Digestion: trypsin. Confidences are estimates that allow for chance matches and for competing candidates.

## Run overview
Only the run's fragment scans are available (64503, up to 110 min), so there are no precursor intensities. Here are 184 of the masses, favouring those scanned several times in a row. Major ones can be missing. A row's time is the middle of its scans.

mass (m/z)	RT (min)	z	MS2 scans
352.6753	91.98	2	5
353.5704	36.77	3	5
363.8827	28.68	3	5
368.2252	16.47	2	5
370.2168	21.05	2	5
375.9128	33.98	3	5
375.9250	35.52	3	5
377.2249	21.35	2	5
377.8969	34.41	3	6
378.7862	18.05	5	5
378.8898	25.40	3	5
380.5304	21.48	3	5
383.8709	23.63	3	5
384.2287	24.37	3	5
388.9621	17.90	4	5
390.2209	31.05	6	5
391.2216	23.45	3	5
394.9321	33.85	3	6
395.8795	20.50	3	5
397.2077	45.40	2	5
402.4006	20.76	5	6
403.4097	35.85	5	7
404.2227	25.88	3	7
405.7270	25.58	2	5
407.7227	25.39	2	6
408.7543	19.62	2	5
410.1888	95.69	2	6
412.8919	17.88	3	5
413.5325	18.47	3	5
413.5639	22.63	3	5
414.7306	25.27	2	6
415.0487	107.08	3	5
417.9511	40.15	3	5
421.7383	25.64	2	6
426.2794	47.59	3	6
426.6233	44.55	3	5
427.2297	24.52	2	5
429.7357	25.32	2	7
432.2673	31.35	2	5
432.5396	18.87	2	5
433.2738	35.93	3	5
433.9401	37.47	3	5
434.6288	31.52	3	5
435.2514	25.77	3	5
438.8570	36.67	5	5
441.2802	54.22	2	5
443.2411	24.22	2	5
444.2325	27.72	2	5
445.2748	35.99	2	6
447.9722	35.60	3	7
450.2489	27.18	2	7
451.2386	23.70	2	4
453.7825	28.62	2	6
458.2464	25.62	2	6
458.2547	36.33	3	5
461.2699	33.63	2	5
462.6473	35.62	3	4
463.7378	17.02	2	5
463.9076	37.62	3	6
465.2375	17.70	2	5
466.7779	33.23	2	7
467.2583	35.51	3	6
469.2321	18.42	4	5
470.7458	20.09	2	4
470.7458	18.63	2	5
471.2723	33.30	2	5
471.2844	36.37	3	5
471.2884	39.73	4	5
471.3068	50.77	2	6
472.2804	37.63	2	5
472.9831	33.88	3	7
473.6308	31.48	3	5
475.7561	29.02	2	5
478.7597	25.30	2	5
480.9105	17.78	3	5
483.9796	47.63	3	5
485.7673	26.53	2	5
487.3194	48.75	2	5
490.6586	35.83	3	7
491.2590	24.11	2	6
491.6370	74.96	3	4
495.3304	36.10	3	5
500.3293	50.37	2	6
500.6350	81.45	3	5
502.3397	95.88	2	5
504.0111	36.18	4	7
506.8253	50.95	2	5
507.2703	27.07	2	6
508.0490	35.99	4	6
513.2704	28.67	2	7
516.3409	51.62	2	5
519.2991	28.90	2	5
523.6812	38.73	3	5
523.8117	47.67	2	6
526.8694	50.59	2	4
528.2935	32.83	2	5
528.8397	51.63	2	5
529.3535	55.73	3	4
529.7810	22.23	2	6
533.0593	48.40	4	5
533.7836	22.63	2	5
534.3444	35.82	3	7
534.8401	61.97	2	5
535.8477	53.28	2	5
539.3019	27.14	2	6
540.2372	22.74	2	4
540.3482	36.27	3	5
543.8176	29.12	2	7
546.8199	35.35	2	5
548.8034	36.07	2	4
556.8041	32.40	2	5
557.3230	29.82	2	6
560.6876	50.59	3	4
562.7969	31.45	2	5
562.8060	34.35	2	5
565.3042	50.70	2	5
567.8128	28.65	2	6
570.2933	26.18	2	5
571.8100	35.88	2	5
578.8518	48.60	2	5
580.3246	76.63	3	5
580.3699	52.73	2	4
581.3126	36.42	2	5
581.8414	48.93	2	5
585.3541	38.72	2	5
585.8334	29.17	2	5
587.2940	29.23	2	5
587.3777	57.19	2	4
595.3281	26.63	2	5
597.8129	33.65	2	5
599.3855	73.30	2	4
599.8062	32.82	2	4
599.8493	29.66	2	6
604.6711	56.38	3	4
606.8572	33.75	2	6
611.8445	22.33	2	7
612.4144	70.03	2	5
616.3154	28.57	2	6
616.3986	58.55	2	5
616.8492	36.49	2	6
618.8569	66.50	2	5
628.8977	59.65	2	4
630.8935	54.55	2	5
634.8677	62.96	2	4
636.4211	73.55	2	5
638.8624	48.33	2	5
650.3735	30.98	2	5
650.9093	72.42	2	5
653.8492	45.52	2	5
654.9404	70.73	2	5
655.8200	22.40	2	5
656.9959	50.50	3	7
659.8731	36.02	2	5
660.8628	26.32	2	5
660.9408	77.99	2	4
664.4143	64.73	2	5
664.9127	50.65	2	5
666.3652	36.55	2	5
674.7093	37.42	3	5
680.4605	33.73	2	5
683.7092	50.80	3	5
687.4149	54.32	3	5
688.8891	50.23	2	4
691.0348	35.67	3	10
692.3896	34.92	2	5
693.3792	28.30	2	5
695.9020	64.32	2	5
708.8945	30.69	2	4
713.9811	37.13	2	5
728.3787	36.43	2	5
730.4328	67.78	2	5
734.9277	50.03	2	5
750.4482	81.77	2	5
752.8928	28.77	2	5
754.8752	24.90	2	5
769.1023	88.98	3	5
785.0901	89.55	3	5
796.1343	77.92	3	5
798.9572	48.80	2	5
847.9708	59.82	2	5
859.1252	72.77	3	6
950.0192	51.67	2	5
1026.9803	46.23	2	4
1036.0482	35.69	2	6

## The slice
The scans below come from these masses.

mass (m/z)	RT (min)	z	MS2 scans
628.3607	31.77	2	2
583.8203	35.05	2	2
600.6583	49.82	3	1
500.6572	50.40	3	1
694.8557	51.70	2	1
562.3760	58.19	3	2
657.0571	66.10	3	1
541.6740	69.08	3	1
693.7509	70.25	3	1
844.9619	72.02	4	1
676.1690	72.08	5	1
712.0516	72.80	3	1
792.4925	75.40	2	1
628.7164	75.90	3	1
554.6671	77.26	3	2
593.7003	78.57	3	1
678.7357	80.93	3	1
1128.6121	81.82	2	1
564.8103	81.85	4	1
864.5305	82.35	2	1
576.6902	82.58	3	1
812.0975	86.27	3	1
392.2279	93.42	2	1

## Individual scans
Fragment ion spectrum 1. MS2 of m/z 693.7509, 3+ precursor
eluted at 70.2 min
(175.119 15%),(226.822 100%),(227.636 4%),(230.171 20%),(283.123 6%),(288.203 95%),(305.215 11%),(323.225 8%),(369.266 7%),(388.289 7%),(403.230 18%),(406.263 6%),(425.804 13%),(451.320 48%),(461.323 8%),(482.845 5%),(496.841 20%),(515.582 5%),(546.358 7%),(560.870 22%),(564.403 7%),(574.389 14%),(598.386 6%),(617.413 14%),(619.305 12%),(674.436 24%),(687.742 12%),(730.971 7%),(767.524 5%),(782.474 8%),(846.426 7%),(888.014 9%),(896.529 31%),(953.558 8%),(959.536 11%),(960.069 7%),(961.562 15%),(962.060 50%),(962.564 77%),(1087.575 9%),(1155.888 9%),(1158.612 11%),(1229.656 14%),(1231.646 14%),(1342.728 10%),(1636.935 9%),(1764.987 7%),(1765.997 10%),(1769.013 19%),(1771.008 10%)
Peptide call: [TMTpro]-K[TMTpro]LAAQLNLTDDIR
Confidence in the match: 99%
Identified fragments: y1+ (175.119) | y2+ (288.203) | intact tag (305.215) | b1++ (369.266) | y3+ (403.230) | b2++ (425.804) | b3++ (461.323) | b4++ (496.841) | b5++ (560.870) | b6++ (617.413) | y5+ (619.305) | b7++ (674.436) | precursor-H2O+++ (687.742) | b8++ (730.971) | y7+ (846.426) | b11-NH3++ (888.014) | b11++ (896.529) | y9+ (1087.575) | y10+ (1158.612) | y11+ (1229.656) | y12+ (1342.728)

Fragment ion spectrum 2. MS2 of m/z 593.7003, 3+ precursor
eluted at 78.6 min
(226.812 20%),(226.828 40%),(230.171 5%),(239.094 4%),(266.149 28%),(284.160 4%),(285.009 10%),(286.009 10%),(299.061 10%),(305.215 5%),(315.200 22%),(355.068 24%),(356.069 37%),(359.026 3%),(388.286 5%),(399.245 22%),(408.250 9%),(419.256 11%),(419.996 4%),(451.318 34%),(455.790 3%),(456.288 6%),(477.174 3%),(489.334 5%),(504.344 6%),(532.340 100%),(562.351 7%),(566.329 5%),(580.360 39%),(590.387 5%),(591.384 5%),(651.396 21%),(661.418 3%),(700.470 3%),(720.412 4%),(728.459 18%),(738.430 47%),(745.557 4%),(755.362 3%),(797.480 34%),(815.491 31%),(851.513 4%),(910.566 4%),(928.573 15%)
Peptide call: [TMTpro]-NLPVSLISAEK[TMTpro]
Confidence in the match: 99%
Identified fragments: internal PVS-H2O (266.149) | internal PVS (284.160) | intact tag (305.215) | b1+ (419.256) | y1+ (451.318) | a2+ (504.344) | b2+ (532.340) | y2-H2O+ (562.351) | y2+ (580.360) | y3+ (651.396) | a4+ (700.470) | y4-H2O+ (720.412) | b4+ (728.459) | y4+ (738.430) | b5-H2O+ (797.480) | b5+ (815.491) | y5+ (851.513) | b6-H2O+ (910.566) | b6+ (928.573)

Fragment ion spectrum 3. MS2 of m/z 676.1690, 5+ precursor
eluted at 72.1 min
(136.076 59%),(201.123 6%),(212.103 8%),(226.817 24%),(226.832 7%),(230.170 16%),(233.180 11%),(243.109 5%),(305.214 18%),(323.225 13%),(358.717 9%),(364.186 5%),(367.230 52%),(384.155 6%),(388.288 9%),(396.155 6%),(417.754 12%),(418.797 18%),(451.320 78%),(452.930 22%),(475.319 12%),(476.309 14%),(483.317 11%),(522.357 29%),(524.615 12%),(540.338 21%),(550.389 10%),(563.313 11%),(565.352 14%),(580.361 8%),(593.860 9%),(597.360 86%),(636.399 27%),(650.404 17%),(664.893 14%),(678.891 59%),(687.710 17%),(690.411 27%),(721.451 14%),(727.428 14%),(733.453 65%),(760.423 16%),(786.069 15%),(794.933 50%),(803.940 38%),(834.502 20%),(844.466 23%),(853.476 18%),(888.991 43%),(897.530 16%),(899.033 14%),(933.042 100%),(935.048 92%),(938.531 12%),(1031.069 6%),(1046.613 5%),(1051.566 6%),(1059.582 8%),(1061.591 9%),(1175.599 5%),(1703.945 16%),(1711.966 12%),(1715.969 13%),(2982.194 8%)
Peptide call: [TMTpro]-VK[TMTpro]DQNYYSVAVNAGYYVTPNAK[TMTpro]
Confidence in the match: 90%
Identified fragments: Y immonium (136.076) | internal VT (201.123) | internal PN (212.103) | internal QN (243.109) | intact tag (305.214) | y4-NH3++ (358.717) | internal YVT (364.186) | y4++ (367.230) | internal GYY (384.155) | y5++ (417.754) | b2++ (418.797) | y1+ (451.320) | b3++ (476.309) | y2+ (522.357) | b4++ (540.338) | b5++ (597.360) | y3+ (636.399) | b6++ (678.891) | y4+ (733.453) | b7++ (760.423) | b8-H2O++ (794.933) | b8++ (803.940) | y5+ (834.502) | b9-H2O++ (844.466) | b9++ (853.476) | b10++ (888.991) | b11++ (938.531) | b13++ (1031.069) | b14++ (1059.582)

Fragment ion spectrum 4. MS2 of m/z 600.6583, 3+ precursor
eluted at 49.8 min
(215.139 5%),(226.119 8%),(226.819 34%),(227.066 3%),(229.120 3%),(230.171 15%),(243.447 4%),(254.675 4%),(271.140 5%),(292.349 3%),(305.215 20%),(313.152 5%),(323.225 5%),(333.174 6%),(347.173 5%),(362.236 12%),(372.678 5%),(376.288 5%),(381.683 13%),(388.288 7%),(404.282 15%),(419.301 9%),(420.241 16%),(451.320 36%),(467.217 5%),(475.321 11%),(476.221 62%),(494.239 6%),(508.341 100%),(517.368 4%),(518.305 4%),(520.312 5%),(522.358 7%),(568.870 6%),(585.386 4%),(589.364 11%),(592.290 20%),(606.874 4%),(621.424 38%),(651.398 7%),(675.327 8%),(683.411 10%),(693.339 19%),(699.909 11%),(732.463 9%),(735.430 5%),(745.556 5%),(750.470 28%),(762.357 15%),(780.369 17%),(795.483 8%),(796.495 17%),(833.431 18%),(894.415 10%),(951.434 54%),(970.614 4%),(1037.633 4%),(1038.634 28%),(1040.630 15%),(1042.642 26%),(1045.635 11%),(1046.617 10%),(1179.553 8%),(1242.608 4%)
Peptide call: [TMTpro]-N[Deamidated]GDTSNGVELGK[TMTpro]
Confidence in the match: 99%
Identified fragments: internal VE (229.120) | y2++ (254.675) | internal NGV (271.140) | intact tag (305.215) | b1+ (420.241) | y1+ (451.320) | y2+ (508.341) | b3+ (592.290) | y3+ (621.424) | b4-H2O+ (675.327) | b4+ (693.339) | y4-H2O+ (732.463) | y4+ (750.470) | b5-H2O+ (762.357) | b5+ (780.369) | b6+ (894.415) | b7+ (951.434) | b9+ (1179.553)

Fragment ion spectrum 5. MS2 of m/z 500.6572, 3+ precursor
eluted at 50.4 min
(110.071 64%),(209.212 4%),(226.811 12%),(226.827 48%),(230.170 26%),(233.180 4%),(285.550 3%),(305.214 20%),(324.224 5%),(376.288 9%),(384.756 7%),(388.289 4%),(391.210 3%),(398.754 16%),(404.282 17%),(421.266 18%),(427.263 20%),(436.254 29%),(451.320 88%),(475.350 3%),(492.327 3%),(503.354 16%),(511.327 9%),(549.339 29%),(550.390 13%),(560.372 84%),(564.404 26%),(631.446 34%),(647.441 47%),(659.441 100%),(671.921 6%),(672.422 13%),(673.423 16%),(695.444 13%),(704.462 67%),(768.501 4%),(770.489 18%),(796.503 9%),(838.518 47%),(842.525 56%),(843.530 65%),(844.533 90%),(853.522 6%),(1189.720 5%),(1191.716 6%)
Peptide call: [TMTpro]-VVGVHGPVK[TMTpro]
Confidence in the match: 99%
Identified fragments: H immonium (110.071) | intact tag (305.214) | y3++ (324.224) | a1+ (376.288) | internal VHGP (391.210) | b5++ (398.754) | b1+ (404.282) | y5++ (421.266) | b6++ (427.263) | y1+ (451.320) | b2+ (503.354) | y2+ (550.390) | b3+ (560.372) | a4+ (631.446) | y3+ (647.441) | b4+ (659.441) | y4+ (704.462) | a5+ (768.501) | b5+ (796.503) | b6+ (853.522)

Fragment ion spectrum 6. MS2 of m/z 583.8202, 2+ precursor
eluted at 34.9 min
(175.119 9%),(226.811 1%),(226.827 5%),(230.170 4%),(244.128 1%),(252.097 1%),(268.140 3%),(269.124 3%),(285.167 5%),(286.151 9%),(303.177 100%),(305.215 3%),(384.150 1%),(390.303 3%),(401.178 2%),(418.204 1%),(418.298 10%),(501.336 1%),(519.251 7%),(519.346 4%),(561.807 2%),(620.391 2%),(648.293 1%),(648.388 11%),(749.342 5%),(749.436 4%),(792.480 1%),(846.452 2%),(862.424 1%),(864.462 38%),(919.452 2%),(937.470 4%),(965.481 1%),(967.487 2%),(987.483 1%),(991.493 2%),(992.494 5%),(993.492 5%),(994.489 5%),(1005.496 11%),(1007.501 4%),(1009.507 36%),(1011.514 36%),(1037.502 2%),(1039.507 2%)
Peptide call: [TMTpro]-LTETDQR
Confidence in the match: 99%
Identified fragments: y1+ (175.119) | y2-H2O+ (285.167) | y2-NH3+ (286.151) | y2+ (303.177) | intact tag (305.215) | a1+ (390.303) | y3-NH3+ (401.178) | y3+ (418.204) | b1+ (418.298) | b2-H2O+ (501.336) | y4+ (519.251) | b2+ (519.346) | a3+ (620.391) | y5+ (648.293) | b3+ (648.388) | y6+ (749.342) | b4+ (749.436) | b5-H2O+ (846.452) | b5+ (864.462)

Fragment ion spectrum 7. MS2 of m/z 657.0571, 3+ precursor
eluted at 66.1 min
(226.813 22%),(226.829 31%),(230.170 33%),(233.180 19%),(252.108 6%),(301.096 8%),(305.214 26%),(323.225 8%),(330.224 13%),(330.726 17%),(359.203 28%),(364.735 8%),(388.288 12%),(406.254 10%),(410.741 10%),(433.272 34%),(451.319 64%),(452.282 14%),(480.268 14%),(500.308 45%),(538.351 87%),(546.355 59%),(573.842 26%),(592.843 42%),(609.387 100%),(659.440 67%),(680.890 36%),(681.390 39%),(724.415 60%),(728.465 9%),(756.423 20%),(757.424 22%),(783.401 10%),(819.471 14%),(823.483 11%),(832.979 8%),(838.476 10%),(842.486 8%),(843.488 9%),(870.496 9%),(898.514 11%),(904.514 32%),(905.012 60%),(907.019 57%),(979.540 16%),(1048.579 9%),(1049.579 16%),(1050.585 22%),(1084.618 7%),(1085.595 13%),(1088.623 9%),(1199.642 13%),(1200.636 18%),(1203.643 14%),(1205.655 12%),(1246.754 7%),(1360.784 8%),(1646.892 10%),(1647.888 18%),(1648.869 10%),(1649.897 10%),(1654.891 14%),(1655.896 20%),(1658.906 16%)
Peptide call: [TMTpro]-FK[TMTpro]DFVN[Deamidated]GTK[TMTpro]
Confidence in the match: 99%
Identified fragments: intact tag (305.214) | y1+ (451.319) | b1+ (452.282) | b3++ (500.308) | b4++ (573.842) | y3+ (609.387) | b6++ (680.890) | b6++ isotope (681.390) | y4+ (724.415) | y5+ (823.483) | b6+ (1360.784)

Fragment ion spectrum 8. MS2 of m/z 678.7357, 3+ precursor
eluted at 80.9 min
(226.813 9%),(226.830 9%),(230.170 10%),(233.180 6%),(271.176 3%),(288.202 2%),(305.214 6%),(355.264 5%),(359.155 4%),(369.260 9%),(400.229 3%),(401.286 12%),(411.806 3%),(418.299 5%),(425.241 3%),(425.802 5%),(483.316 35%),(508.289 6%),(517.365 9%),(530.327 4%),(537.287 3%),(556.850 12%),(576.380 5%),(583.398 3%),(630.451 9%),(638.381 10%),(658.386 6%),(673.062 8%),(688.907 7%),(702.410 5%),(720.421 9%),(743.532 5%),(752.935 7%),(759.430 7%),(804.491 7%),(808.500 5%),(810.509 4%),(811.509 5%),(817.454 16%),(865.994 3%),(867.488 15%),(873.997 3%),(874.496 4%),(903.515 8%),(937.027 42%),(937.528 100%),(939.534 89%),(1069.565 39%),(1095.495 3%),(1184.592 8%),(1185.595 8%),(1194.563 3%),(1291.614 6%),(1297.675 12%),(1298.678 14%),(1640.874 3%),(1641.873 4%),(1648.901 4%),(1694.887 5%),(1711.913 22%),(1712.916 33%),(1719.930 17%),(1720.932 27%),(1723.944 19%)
Peptide call: [TMTpro]-K[TMTpro]LDFYTQELLR
Confidence in the match: 99%
Identified fragments: y2-NH3+ (271.176) | y2+ (288.202) | intact tag (305.214) | internal TQE (359.155) | b1++ (369.260) | y3+ (401.286) | b2++ (425.802) | b3++ (483.316) | y4+ (530.327) | b4++ (556.850) | b5++ (638.381) | y5+ (658.386) | precursor-NH3+++ (673.062) | b6++ (688.907) | b7++ (752.935) | y6+ (759.430) | b8++ (817.454) | b9++ (873.997) | b9++ isotope (874.496) | y8+ (1069.565) | y9+ (1184.592) | y9+ isotope (1185.595) | y10+ (1297.675) | y10+ isotope (1298.678)

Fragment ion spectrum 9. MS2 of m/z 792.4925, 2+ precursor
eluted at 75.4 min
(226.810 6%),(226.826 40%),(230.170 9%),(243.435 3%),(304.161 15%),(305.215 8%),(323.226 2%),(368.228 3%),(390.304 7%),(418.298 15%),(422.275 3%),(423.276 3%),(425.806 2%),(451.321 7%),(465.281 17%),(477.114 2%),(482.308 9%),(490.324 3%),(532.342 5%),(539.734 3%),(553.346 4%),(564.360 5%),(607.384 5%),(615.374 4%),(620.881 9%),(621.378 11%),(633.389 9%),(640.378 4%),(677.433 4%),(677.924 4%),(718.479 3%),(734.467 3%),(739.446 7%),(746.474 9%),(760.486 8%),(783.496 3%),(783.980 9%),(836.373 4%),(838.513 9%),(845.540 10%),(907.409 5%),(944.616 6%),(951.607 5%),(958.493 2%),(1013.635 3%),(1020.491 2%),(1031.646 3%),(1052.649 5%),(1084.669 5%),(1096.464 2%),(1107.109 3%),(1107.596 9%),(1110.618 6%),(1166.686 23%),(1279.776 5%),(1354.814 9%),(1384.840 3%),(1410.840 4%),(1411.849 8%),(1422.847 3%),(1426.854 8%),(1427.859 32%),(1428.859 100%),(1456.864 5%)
Peptide call: [TMTpro]-INTIVVSAPPLR
Confidence in the match: 99%
Identified fragments: intact tag (305.215) | y3-NH3+ (368.228) | a1+ (390.304) | b1+ (418.298) | y4-NH3+ (465.281) | y4+ (482.308) | b2+ (532.342) | y5+ (553.346) | b3-H2O+ (615.374) | b3+ (633.389) | y6+ (640.378) | a4+ (718.479) | y7+ (739.446) | b4+ (746.474) | precursor-H2O++ (783.496) | precursor-NH3++ (783.980) | y8+ (838.513) | b5+ (845.540) | b6+ (944.616) | y9+ (951.607) | b7-H2O+ (1013.635) | b7+ (1031.646) | y10+ (1052.649) | b8-H2O+ (1084.669) | y11+ (1166.686)

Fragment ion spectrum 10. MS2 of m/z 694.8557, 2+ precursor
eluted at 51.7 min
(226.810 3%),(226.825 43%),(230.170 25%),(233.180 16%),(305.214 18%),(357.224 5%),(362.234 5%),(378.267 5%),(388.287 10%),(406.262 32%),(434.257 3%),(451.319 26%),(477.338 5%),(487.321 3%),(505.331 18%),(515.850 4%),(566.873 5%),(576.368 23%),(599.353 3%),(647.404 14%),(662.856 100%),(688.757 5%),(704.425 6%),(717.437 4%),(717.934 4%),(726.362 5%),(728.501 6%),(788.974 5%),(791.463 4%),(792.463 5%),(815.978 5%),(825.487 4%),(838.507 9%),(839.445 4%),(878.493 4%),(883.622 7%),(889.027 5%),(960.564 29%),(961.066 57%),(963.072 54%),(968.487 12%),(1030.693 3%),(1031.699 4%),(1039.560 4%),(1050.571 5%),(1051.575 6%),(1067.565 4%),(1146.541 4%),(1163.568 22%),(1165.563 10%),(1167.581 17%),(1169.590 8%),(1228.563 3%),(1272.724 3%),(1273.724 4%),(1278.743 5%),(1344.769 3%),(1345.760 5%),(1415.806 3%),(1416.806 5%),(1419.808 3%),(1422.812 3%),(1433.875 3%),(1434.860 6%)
Peptide call: [TMTpro]-EYELEVM[Oxidation]R
Confidence in the match: 90%
Identified fragments: intact tag (305.214) | y3-CH4SO+ (357.224) | a1+ (406.262) | b1+ (434.257) | y5-CH4SO+ (599.353) | precursor-CH4SO++ (662.856) | b3+ (726.362) | b4+ (839.445) | b5+ (968.487) | a6+ (1039.560) | b6+ (1067.565)
Probably mixed in: [TMTpro]-TVAAGSSATFK[TMTpro]K[TMTpro], charge 3, m/z 694.09; its peaks: y1+ (451.319) | b2+ (505.331) | b3+ (576.368) | b4+ (647.404) | b5+ (704.425) | b6+ (791.463) | b7+ (878.493) | y2+ (883.622) | y3+ (1030.693) | b9+ (1050.571)

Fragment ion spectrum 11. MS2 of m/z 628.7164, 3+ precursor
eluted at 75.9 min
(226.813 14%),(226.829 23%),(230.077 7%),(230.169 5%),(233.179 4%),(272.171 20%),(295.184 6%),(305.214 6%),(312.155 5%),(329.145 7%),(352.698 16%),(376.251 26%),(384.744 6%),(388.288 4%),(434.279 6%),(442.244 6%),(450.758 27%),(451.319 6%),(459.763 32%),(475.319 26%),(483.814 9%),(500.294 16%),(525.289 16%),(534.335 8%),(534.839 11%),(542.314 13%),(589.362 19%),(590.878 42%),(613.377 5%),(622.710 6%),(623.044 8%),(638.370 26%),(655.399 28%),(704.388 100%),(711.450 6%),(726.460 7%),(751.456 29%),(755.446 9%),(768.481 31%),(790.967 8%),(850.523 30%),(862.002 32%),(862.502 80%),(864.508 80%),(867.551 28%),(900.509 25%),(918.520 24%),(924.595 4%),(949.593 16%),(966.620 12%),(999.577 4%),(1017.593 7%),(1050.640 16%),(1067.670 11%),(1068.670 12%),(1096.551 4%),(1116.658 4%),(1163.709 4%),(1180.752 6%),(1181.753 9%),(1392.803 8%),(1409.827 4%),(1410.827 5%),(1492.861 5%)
Peptide call: [TMTpro]-AVNDLTVVILNRPR
Confidence in the match: 99%
Identified fragments: internal ND (230.077) | y2+ (272.171) | intact tag (305.214) | internal VND (329.145) | b1+ (376.251) | y6++ (384.744) | y7++ (434.279) | b2+ (475.319) | y8++ (483.814) | y4-NH3+ (525.289) | y9++ (534.335) | y9++ isotope (534.839) | y4+ (542.314) | b3+ (589.362) | y10++ (590.878) | precursor-H2O+++ (622.710) | precursor-NH3+++ (623.044) | y5-NH3+ (638.370) | y5+ (655.399) | b4+ (704.388) | y6-NH3+ (751.456) | y6+ (768.481) | y7-NH3+ (850.523) | y7+ (867.551) | b6-H2O+ (900.509) | b6+ (918.520) | y8-NH3+ (949.593) | y8+ (966.620) | b7-H2O+ (999.577) | b7+ (1017.593) | y9-NH3+ (1050.640) | y9+ (1067.670) | y9+ isotope (1068.670) | b8+ (1116.658) | y10+ (1180.752) | y10+ isotope (1181.753) | y12-NH3+ (1392.803) | y12+ (1409.827) | y12+ isotope (1410.827)

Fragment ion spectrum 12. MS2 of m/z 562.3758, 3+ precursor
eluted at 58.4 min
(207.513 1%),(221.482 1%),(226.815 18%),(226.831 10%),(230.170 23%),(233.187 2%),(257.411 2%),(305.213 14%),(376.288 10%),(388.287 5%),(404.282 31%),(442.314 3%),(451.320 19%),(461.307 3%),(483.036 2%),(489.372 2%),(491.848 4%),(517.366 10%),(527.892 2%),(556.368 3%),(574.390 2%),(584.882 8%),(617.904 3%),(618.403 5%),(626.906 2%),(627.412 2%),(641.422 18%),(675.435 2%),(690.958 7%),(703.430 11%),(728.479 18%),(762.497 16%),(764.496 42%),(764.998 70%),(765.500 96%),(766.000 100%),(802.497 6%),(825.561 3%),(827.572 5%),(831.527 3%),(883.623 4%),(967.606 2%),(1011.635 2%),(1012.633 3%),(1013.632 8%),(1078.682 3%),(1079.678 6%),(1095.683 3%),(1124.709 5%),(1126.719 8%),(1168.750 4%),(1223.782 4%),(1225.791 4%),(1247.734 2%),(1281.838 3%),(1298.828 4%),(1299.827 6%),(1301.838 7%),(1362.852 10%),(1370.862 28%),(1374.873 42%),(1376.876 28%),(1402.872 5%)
Peptide call: [TMTpro]-VLGEVK[TMTpro]K[TMTpro]
Confidence in the match: 99%
Identified fragments: intact tag (305.213) | a1+ (376.288) | b1+ (404.282) | y2++ (442.314) | y1+ (451.320) | a2+ (489.372) | y3++ (491.848) | b2+ (517.366) | y4++ (556.368) | b3+ (574.390) | y5++ (584.882) | b6++ (617.904) | b6++ isotope (618.403) | y6++ (641.422) | a4+ (675.435) | b4+ (703.430) | b5+ (802.497) | y2+ (883.623) | y5+ (1168.750) | y6+ (1281.838)

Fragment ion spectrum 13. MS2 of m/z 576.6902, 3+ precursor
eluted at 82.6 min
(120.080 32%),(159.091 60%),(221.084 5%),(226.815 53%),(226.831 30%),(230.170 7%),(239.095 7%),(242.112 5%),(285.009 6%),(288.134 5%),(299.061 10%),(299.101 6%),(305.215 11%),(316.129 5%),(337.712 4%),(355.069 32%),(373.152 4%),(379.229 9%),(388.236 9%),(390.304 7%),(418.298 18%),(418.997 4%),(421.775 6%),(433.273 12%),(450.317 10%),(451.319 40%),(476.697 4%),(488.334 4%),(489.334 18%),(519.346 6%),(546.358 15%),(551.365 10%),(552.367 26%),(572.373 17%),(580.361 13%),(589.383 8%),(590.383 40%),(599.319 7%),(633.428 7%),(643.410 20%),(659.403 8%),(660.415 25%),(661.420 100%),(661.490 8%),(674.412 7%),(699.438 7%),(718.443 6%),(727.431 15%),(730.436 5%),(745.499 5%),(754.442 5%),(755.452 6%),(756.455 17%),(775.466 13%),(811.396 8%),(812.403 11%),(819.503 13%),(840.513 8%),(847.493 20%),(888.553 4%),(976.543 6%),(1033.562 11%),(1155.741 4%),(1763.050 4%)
Peptide call: [TMTpro]-QLQTILFEK[TMTpro]
Confidence in the match: 99%
Identified fragments: F immonium (120.080) | intact tag (305.215) | b1+ (433.273) | y1+ (451.319) | b2+ (546.358) | y2+ (580.361) | b3+ (674.412) | y3+ (727.431) | b4+ (775.466) | y4+ (840.513) | b5+ (888.553)

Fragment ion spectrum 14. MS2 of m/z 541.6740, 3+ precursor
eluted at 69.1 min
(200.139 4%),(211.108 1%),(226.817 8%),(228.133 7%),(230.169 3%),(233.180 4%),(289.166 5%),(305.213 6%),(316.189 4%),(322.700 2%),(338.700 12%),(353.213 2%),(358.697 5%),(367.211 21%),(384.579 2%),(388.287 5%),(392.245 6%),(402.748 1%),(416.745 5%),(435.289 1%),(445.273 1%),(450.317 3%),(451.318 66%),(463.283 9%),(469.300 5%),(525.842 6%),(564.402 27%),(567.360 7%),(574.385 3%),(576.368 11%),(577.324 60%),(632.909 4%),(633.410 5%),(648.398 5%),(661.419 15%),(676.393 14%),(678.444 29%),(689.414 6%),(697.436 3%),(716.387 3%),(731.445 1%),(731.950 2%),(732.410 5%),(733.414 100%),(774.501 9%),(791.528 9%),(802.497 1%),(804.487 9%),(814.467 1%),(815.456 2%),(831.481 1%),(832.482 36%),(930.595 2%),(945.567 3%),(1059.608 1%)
Peptide call: [TMTpro]-SANVGVLNLK[TMTpro]
Confidence in the match: 99%
Identified fragments: internal LN-CO (200.139) | internal LN (228.133) | intact tag (305.213) | b1+ (392.245) | a2+ (435.289) | b2-H2O+ (445.273) | y1+ (451.318) | b2+ (463.283) | y2+ (564.402) | b3+ (577.324) | a4+ (648.398) | y3-NH3+ (661.419) | b4+ (676.393) | y3+ (678.444) | b5-NH3+ (716.387) | b5+ (733.414) | y4-NH3+ (774.501) | y4+ (791.528) | a6+ (804.487) | b6-H2O+ (814.467) | b6-NH3+ (815.456) | b6+ (832.482) | y6-NH3+ (930.595) | b7+ (945.567) | b8+ (1059.608)

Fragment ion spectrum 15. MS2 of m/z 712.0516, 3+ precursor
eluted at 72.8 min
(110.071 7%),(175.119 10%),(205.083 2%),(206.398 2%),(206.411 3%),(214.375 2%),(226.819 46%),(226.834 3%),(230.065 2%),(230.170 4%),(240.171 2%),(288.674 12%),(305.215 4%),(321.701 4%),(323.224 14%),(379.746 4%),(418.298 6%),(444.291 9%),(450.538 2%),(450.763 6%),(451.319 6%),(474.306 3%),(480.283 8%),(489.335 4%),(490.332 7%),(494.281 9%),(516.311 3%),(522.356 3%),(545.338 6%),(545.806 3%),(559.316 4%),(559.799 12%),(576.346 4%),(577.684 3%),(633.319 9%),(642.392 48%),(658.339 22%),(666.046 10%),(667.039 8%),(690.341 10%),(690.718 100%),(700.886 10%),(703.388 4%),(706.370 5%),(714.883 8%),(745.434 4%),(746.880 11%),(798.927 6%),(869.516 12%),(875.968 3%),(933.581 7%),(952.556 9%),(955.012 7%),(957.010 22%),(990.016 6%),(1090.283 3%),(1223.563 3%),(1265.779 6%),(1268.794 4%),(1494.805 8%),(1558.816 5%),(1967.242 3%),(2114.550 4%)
Peptide call: [TMTpro]-RDPLNSMM[Oxidation]NIPAVLSR
Confidence in the match: 95%
Identified fragments: y1+ (175.119) | b2++ (288.674) | intact tag (305.215) | y6++ (321.701) | b5++ (450.763) | y4+ (474.306) | b6++ (494.281) | y5+ (545.338) | b2-NH3+ (559.316) | b7++ (559.799) | b2+ (576.346) | b8++ (633.319) | y6+ (642.392) | b9++ (690.341) | precursor-CH4SO+++ (690.718) | precursor-NH3+++ (706.370) | b10++ (746.880) | y8+ (869.516) | y9-CH4SO+ (952.556) | y14-CH4SO+ (1494.805) | y14+ (1558.816)

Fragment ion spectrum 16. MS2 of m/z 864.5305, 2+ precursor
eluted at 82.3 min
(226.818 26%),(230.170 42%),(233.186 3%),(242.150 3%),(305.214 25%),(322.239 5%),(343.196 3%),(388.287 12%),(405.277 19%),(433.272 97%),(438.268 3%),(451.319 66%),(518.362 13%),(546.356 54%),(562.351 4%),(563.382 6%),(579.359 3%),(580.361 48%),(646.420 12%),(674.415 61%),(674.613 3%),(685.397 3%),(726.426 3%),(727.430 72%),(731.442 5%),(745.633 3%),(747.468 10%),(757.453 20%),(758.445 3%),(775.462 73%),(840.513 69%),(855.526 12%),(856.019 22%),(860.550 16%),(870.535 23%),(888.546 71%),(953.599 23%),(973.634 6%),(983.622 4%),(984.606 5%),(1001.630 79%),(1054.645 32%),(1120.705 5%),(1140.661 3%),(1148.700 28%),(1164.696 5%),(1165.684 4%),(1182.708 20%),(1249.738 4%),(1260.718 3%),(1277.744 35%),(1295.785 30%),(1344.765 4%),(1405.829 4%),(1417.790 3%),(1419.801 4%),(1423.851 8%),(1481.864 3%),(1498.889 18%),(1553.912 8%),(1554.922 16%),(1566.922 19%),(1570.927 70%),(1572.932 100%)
Same neutral mass as scan 13, at another charge and at about the same time. Shared peaks include that scan's b2+, b3+, b4+, b5+, y1+, y2+, y3+ and y4+.
Peptide call: [TMTpro]-QLQTILFEK[TMTpro]
Confidence in the match: 99%
Identified fragments: internal LQ (242.150) | intact tag (305.214) | internal LQT (343.196) | a1+ (405.277) | b1+ (433.272) | y1+ (451.319) | a2+ (518.362) | b2+ (546.356) | y2-H2O+ (562.351) | y2+ (580.361) | a3+ (646.420) | b3+ (674.415) | y3+ (727.430) | a4+ (747.468) | b4-H2O+ (757.453) | b4+ (775.462) | y4+ (840.513) | precursor-H2O++ (855.526) | precursor-NH3++ (856.019) | a5+ (860.550) | b5-H2O+ (870.535) | b5+ (888.546) | y5+ (953.599) | a6+ (973.634) | b6-H2O+ (983.622) | b6-NH3+ (984.606) | b6+ (1001.630) | y6+ (1054.645) | a7+ (1120.705) | b7+ (1148.700) | y7-H2O+ (1164.696) | y7-NH3+ (1165.684) | y7+ (1182.708) | a8+ (1249.738) | b8-NH3+ (1260.718) | b8+ (1277.744) | y8+ (1295.785)

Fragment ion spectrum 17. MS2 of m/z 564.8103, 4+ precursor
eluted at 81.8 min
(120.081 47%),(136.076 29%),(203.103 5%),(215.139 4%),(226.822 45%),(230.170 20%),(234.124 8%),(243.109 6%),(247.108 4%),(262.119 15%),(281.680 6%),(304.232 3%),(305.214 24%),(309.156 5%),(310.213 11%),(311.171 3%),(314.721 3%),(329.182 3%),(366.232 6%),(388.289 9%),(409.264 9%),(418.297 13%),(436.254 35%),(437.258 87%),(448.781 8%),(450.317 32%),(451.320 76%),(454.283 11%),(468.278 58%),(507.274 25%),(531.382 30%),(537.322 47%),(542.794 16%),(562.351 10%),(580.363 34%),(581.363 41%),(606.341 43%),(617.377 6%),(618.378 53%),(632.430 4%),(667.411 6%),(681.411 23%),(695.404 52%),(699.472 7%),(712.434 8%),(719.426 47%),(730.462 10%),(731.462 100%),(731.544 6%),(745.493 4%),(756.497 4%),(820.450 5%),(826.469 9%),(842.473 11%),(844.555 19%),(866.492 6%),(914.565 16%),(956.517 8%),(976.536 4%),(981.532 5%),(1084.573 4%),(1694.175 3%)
Peptide call: [TMTpro]-YLNFNQLSQYTEK[TMTpro]
Confidence in the match: 99%
Identified fragments: F immonium (120.081) | Y immonium (136.076) | y2-H2O++ (281.680) | intact tag (305.214) | internal QLS-H2O (311.171) | internal QLS (329.182) | y1+ (451.320) | b1+ (468.278) | y2-H2O+ (562.351) | y2+ (580.363) | b2+ (581.363) | a3+ (667.411) | y3+ (681.411) | b3+ (695.404) | y4-H2O+ (826.469) | b4+ (842.473) | b5+ (956.517) | b6+ (1084.573)
Probably mixed in: [TMTpro]-SDVLFNFNK[TMTpro], charge 3, m/z 564.66; its peaks: b2+ (507.274) | b3+ (606.341) | y3+ (712.434) | b4+ (719.426) | b5+ (866.492)

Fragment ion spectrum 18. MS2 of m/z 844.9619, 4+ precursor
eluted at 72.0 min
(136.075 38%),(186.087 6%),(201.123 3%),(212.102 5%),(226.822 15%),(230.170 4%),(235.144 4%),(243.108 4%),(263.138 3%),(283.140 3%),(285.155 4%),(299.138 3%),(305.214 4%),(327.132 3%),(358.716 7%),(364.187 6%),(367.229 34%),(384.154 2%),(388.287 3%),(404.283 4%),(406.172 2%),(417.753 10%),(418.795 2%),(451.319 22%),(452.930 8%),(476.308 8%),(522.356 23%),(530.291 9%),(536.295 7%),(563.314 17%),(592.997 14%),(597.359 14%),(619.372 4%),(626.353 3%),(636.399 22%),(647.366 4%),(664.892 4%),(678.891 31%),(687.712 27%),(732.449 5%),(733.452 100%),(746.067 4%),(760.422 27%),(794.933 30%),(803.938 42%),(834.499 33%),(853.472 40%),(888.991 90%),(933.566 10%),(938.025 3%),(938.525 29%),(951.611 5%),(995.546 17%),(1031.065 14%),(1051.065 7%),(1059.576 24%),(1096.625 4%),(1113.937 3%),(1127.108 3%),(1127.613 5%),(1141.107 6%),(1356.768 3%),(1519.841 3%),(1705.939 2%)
The same neutral mass as scan 3, in a different charge state and at about the same time. Shared peaks include that scan's b14++, y1+, y2+, y3+, y4+, y4++, y5+ and y5++.
Peptide call: [TMTpro]-VK[TMTpro]DQNYYSVAVNAGYYVTPNAK[TMTpro]
Confidence in the match: 99%
Identified fragments: Y immonium (136.075) | internal NA (186.087) | internal VT (201.123) | internal PN (212.102) | internal YV-CO (235.144) | internal QN (243.108) | internal YV (263.138) | internal PNA (283.140) | internal AVN (285.155) | internal YY-CO (299.138) | intact tag (305.214) | internal YY (327.132) | y4-NH3++ (358.716) | internal YVT (364.187) | y4++ (367.229) | internal GYY (384.154) | b1+ (404.283) | internal QNY (406.172) | y5++ (417.753) | b2++ (418.795) | y1+ (451.319) | b3++ (476.308) | y2+ (522.356) | b5++ (597.359) | y3-NH3+ (619.372) | y3+ (636.399) | b6++ (678.891) | y4+ (733.452) | b7++ (760.422) | b8-H2O++ (794.933) | b8++ (803.938) | y5+ (834.499) | b9++ (853.472) | b10++ (888.991) | y6+ (933.566) | b11++ (938.525) | b3+ (951.611) | b12++ (995.546) | b13++ (1031.065) | b14-NH3++ (1051.065) | b14++ (1059.576) | y7+ (1096.625) | b15++ (1141.107) | b6+ (1356.768) | b7+ (1519.841) | b9+ (1705.939)

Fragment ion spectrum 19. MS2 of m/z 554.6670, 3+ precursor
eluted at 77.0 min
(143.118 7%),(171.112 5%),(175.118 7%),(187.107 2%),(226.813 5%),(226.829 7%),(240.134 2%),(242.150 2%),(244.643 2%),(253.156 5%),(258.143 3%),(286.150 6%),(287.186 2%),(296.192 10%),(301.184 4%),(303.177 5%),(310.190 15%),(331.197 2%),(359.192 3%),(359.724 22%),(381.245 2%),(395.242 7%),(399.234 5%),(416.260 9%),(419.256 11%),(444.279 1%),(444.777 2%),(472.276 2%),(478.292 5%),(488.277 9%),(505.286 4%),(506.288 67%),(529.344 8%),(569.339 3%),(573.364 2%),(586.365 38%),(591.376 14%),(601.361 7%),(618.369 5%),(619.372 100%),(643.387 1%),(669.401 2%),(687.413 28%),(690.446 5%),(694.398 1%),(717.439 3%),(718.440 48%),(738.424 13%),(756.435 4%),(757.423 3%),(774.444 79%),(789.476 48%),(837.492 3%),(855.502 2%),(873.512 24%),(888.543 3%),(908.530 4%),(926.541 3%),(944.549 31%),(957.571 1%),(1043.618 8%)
Peptide call: [TMTpro]-NSLVAVSTGLLQR
Confidence in the match: 99%
Identified fragments: internal VA-CO (143.118) | internal VA (171.112) | y1+ (175.118) | internal VS (187.107) | internal AVS-H2O (240.134) | internal LQ (242.150) | internal AVS (258.143) | y2-NH3+ (286.150) | y2+ (303.177) | internal AVST (359.192) | y3-NH3+ (399.234) | y3+ (416.260) | b1+ (419.256) | a2+ (478.292) | b2-H2O+ (488.277) | b2+ (506.288) | y4+ (529.344) | y5-NH3+ (569.339) | y5+ (586.365) | a3+ (591.376) | b3-H2O+ (601.361) | b3+ (619.372) | y6-H2O+ (669.401) | y6+ (687.413) | a4+ (690.446) | b4+ (718.440) | y7-H2O+ (756.435) | y7-NH3+ (757.423) | y7+ (774.444) | b5+ (789.476) | y8-H2O+ (855.502) | y8+ (873.512) | b6+ (888.543) | y9-H2O+ (926.541) | y9+ (944.549) | b7-H2O+ (957.571) | y10+ (1043.618)

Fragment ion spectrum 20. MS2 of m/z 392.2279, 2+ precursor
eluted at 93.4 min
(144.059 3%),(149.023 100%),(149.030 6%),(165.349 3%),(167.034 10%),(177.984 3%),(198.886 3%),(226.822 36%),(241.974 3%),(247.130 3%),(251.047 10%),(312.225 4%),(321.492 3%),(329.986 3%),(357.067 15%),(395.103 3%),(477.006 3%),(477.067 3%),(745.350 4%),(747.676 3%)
Peptide call: unknown

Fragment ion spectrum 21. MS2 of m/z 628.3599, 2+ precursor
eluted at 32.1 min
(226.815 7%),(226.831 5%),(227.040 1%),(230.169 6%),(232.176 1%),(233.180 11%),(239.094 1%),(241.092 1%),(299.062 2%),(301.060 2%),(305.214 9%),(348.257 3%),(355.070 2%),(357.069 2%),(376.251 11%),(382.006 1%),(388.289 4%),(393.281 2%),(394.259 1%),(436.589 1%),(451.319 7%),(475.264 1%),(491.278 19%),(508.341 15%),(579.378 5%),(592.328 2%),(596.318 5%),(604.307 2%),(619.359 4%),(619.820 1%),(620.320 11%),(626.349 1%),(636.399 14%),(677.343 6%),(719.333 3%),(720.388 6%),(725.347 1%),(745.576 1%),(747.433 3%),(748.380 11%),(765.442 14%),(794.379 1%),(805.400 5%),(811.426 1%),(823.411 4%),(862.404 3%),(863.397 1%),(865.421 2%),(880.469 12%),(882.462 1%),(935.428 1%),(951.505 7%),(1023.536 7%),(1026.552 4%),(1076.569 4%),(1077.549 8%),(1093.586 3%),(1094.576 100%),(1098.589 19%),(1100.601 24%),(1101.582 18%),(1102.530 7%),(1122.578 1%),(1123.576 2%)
Peptide call: [TMTpro]-ADEGAGK[TMTpro]
Confidence in the match: 99%
Identified fragments: intact tag (305.214) | a1+ (348.257) | b1+ (376.251) | y1+ (451.319) | b2+ (491.278) | y2+ (508.341) | y3+ (579.378) | a3+ (592.328) | precursor-H2O++ (619.359) | b3+ (620.320) | y4+ (636.399) | b4+ (677.343) | a5+ (720.388) | y5-H2O+ (747.433) | b5+ (748.380) | y5+ (765.442) | b6+ (805.400) | y6+ (880.469)
Probably mixed in: [TMTpro]-SAYANAAER, charge 2, m/z 628.83; its peaks: b3+ (626.349) | y7+ (794.379) | b5+ (811.426) | y8+ (865.421) | b6+ (882.462)

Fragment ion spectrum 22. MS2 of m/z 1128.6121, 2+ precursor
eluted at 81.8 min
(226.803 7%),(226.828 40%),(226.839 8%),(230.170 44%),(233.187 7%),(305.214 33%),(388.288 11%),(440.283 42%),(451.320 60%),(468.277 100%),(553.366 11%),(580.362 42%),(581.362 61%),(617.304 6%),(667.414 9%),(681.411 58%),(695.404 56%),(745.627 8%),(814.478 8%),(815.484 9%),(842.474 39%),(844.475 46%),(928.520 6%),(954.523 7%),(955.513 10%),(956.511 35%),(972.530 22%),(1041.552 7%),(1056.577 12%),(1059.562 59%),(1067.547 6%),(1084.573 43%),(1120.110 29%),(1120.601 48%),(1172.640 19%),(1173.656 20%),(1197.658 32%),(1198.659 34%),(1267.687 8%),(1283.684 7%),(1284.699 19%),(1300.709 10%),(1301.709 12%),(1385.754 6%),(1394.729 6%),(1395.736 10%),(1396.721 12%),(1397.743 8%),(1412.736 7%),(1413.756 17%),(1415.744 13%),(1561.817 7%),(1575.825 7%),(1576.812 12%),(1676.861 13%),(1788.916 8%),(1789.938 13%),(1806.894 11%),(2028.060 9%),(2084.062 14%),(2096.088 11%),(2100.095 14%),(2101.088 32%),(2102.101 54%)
The same neutral mass as scan 17, in a different charge state and at about the same time. Recurring here: that scan's b2+, b3+, b4+, b5+, b6+, y1+, y2+ and y3+.
Peptide call: [TMTpro]-YLNFNQLSQYTEK[TMTpro]
Confidence in the match: 99%
Identified fragments: intact tag (305.214) | a1+ (440.283) | y1+ (451.320) | b1+ (468.277) | a2+ (553.366) | y2+ (580.362) | b2+ (581.362) | a3+ (667.414) | y3+ (681.411) | b3+ (695.404) | a4+ (814.478) | b4+ (842.474) | y4+ (844.475) | a5+ (928.520) | y5-H2O+ (954.523) | y5-NH3+ (955.513) | b5+ (956.511) | y5+ (972.530) | y6-H2O+ (1041.552) | a6+ (1056.577) | y6+ (1059.562) | b6-NH3+ (1067.547) | b6+ (1084.573) | precursor-NH3++ (1120.110) | y7+ (1172.640) | b7+ (1197.658) | b7+ isotope (1198.659) | y8-NH3+ (1283.684) | b8+ (1284.699) | y8+ (1300.709) | y8+ isotope (1301.709) | b9-H2O+ (1394.729) | b9-NH3+ (1395.736) | b9+ (1412.736) | y10+ (1561.817) | b10+ (1575.825) | b11+ (1676.861)

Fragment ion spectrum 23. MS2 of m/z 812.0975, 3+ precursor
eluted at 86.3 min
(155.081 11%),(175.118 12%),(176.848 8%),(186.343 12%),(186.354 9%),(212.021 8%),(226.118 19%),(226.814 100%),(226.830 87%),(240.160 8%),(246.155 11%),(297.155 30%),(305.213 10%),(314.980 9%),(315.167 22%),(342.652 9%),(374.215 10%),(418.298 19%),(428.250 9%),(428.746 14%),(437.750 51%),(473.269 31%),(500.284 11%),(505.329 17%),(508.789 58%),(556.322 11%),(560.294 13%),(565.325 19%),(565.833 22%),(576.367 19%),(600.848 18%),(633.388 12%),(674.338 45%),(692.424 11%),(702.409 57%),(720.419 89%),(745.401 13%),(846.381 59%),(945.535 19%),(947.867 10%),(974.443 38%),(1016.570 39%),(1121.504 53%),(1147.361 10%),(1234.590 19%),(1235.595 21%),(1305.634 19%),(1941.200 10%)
Peptide call: [TMTpro]-LSAGSPGAALALFQGDNWQAR
Confidence in the match: 99%
Identified fragments: internal PG (155.081) | y1+ (175.118) | internal PGA (226.118) | y2+ (246.155) | internal PGAA (297.155) | intact tag (305.213) | y3+ (374.215) | b1+ (418.298) | b2+ (505.329) | y4+ (560.294) | b3+ (576.367) | b4+ (633.388) | y5+ (674.338) | a5+ (692.424) | b5-H2O+ (702.409) | b5+ (720.419) | y7+ (846.381) | b8+ (945.535) | y8+ (974.443) | b9+ (1016.570) | y9+ (1121.504) | y10+ (1234.590) | y10+ isotope (1235.595) | y11+ (1305.634)

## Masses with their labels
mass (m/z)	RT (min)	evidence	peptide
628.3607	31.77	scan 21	[TMTpro]-ADEGAGK[TMTpro]
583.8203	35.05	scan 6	[TMTpro]-LTETDQR
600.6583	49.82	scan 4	[TMTpro]-N[Deamidated]GDTSNGVELGK[TMTpro]
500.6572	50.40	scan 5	[TMTpro]-VVGVHGPVK[TMTpro]
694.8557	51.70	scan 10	[TMTpro]-EYELEVM[Oxidation]R
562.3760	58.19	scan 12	[TMTpro]-VLGEVK[TMTpro]K[TMTpro]
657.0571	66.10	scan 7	[TMTpro]-FK[TMTpro]DFVN[Deamidated]GTK[TMTpro]
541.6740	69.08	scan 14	[TMTpro]-SANVGVLNLK[TMTpro]
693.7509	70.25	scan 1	[TMTpro]-K[TMTpro]LAAQLNLTDDIR
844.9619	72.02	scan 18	[TMTpro]-VK[TMTpro]DQNYYSVAVNAGYYVTPNAK[TMTpro]
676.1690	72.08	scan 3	[TMTpro]-VK[TMTpro]DQNYYSVAVNAGYYVTPNAK[TMTpro]
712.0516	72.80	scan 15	[TMTpro]-RDPLNSMM[Oxidation]NIPAVLSR
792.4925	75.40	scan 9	[TMTpro]-INTIVVSAPPLR
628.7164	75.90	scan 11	[TMTpro]-AVNDLTVVILNRPR
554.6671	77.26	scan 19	[TMTpro]-NSLVAVSTGLLQR
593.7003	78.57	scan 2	[TMTpro]-NLPVSLISAEK[TMTpro]
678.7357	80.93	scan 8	[TMTpro]-K[TMTpro]LDFYTQELLR
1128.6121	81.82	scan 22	[TMTpro]-YLNFNQLSQYTEK[TMTpro]
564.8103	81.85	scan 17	[TMTpro]-YLNFNQLSQYTEK[TMTpro]
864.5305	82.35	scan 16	[TMTpro]-QLQTILFEK[TMTpro]
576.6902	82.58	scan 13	[TMTpro]-QLQTILFEK[TMTpro]
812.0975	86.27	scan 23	[TMTpro]-LSAGSPGAALALFQGDNWQAR
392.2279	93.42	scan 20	no label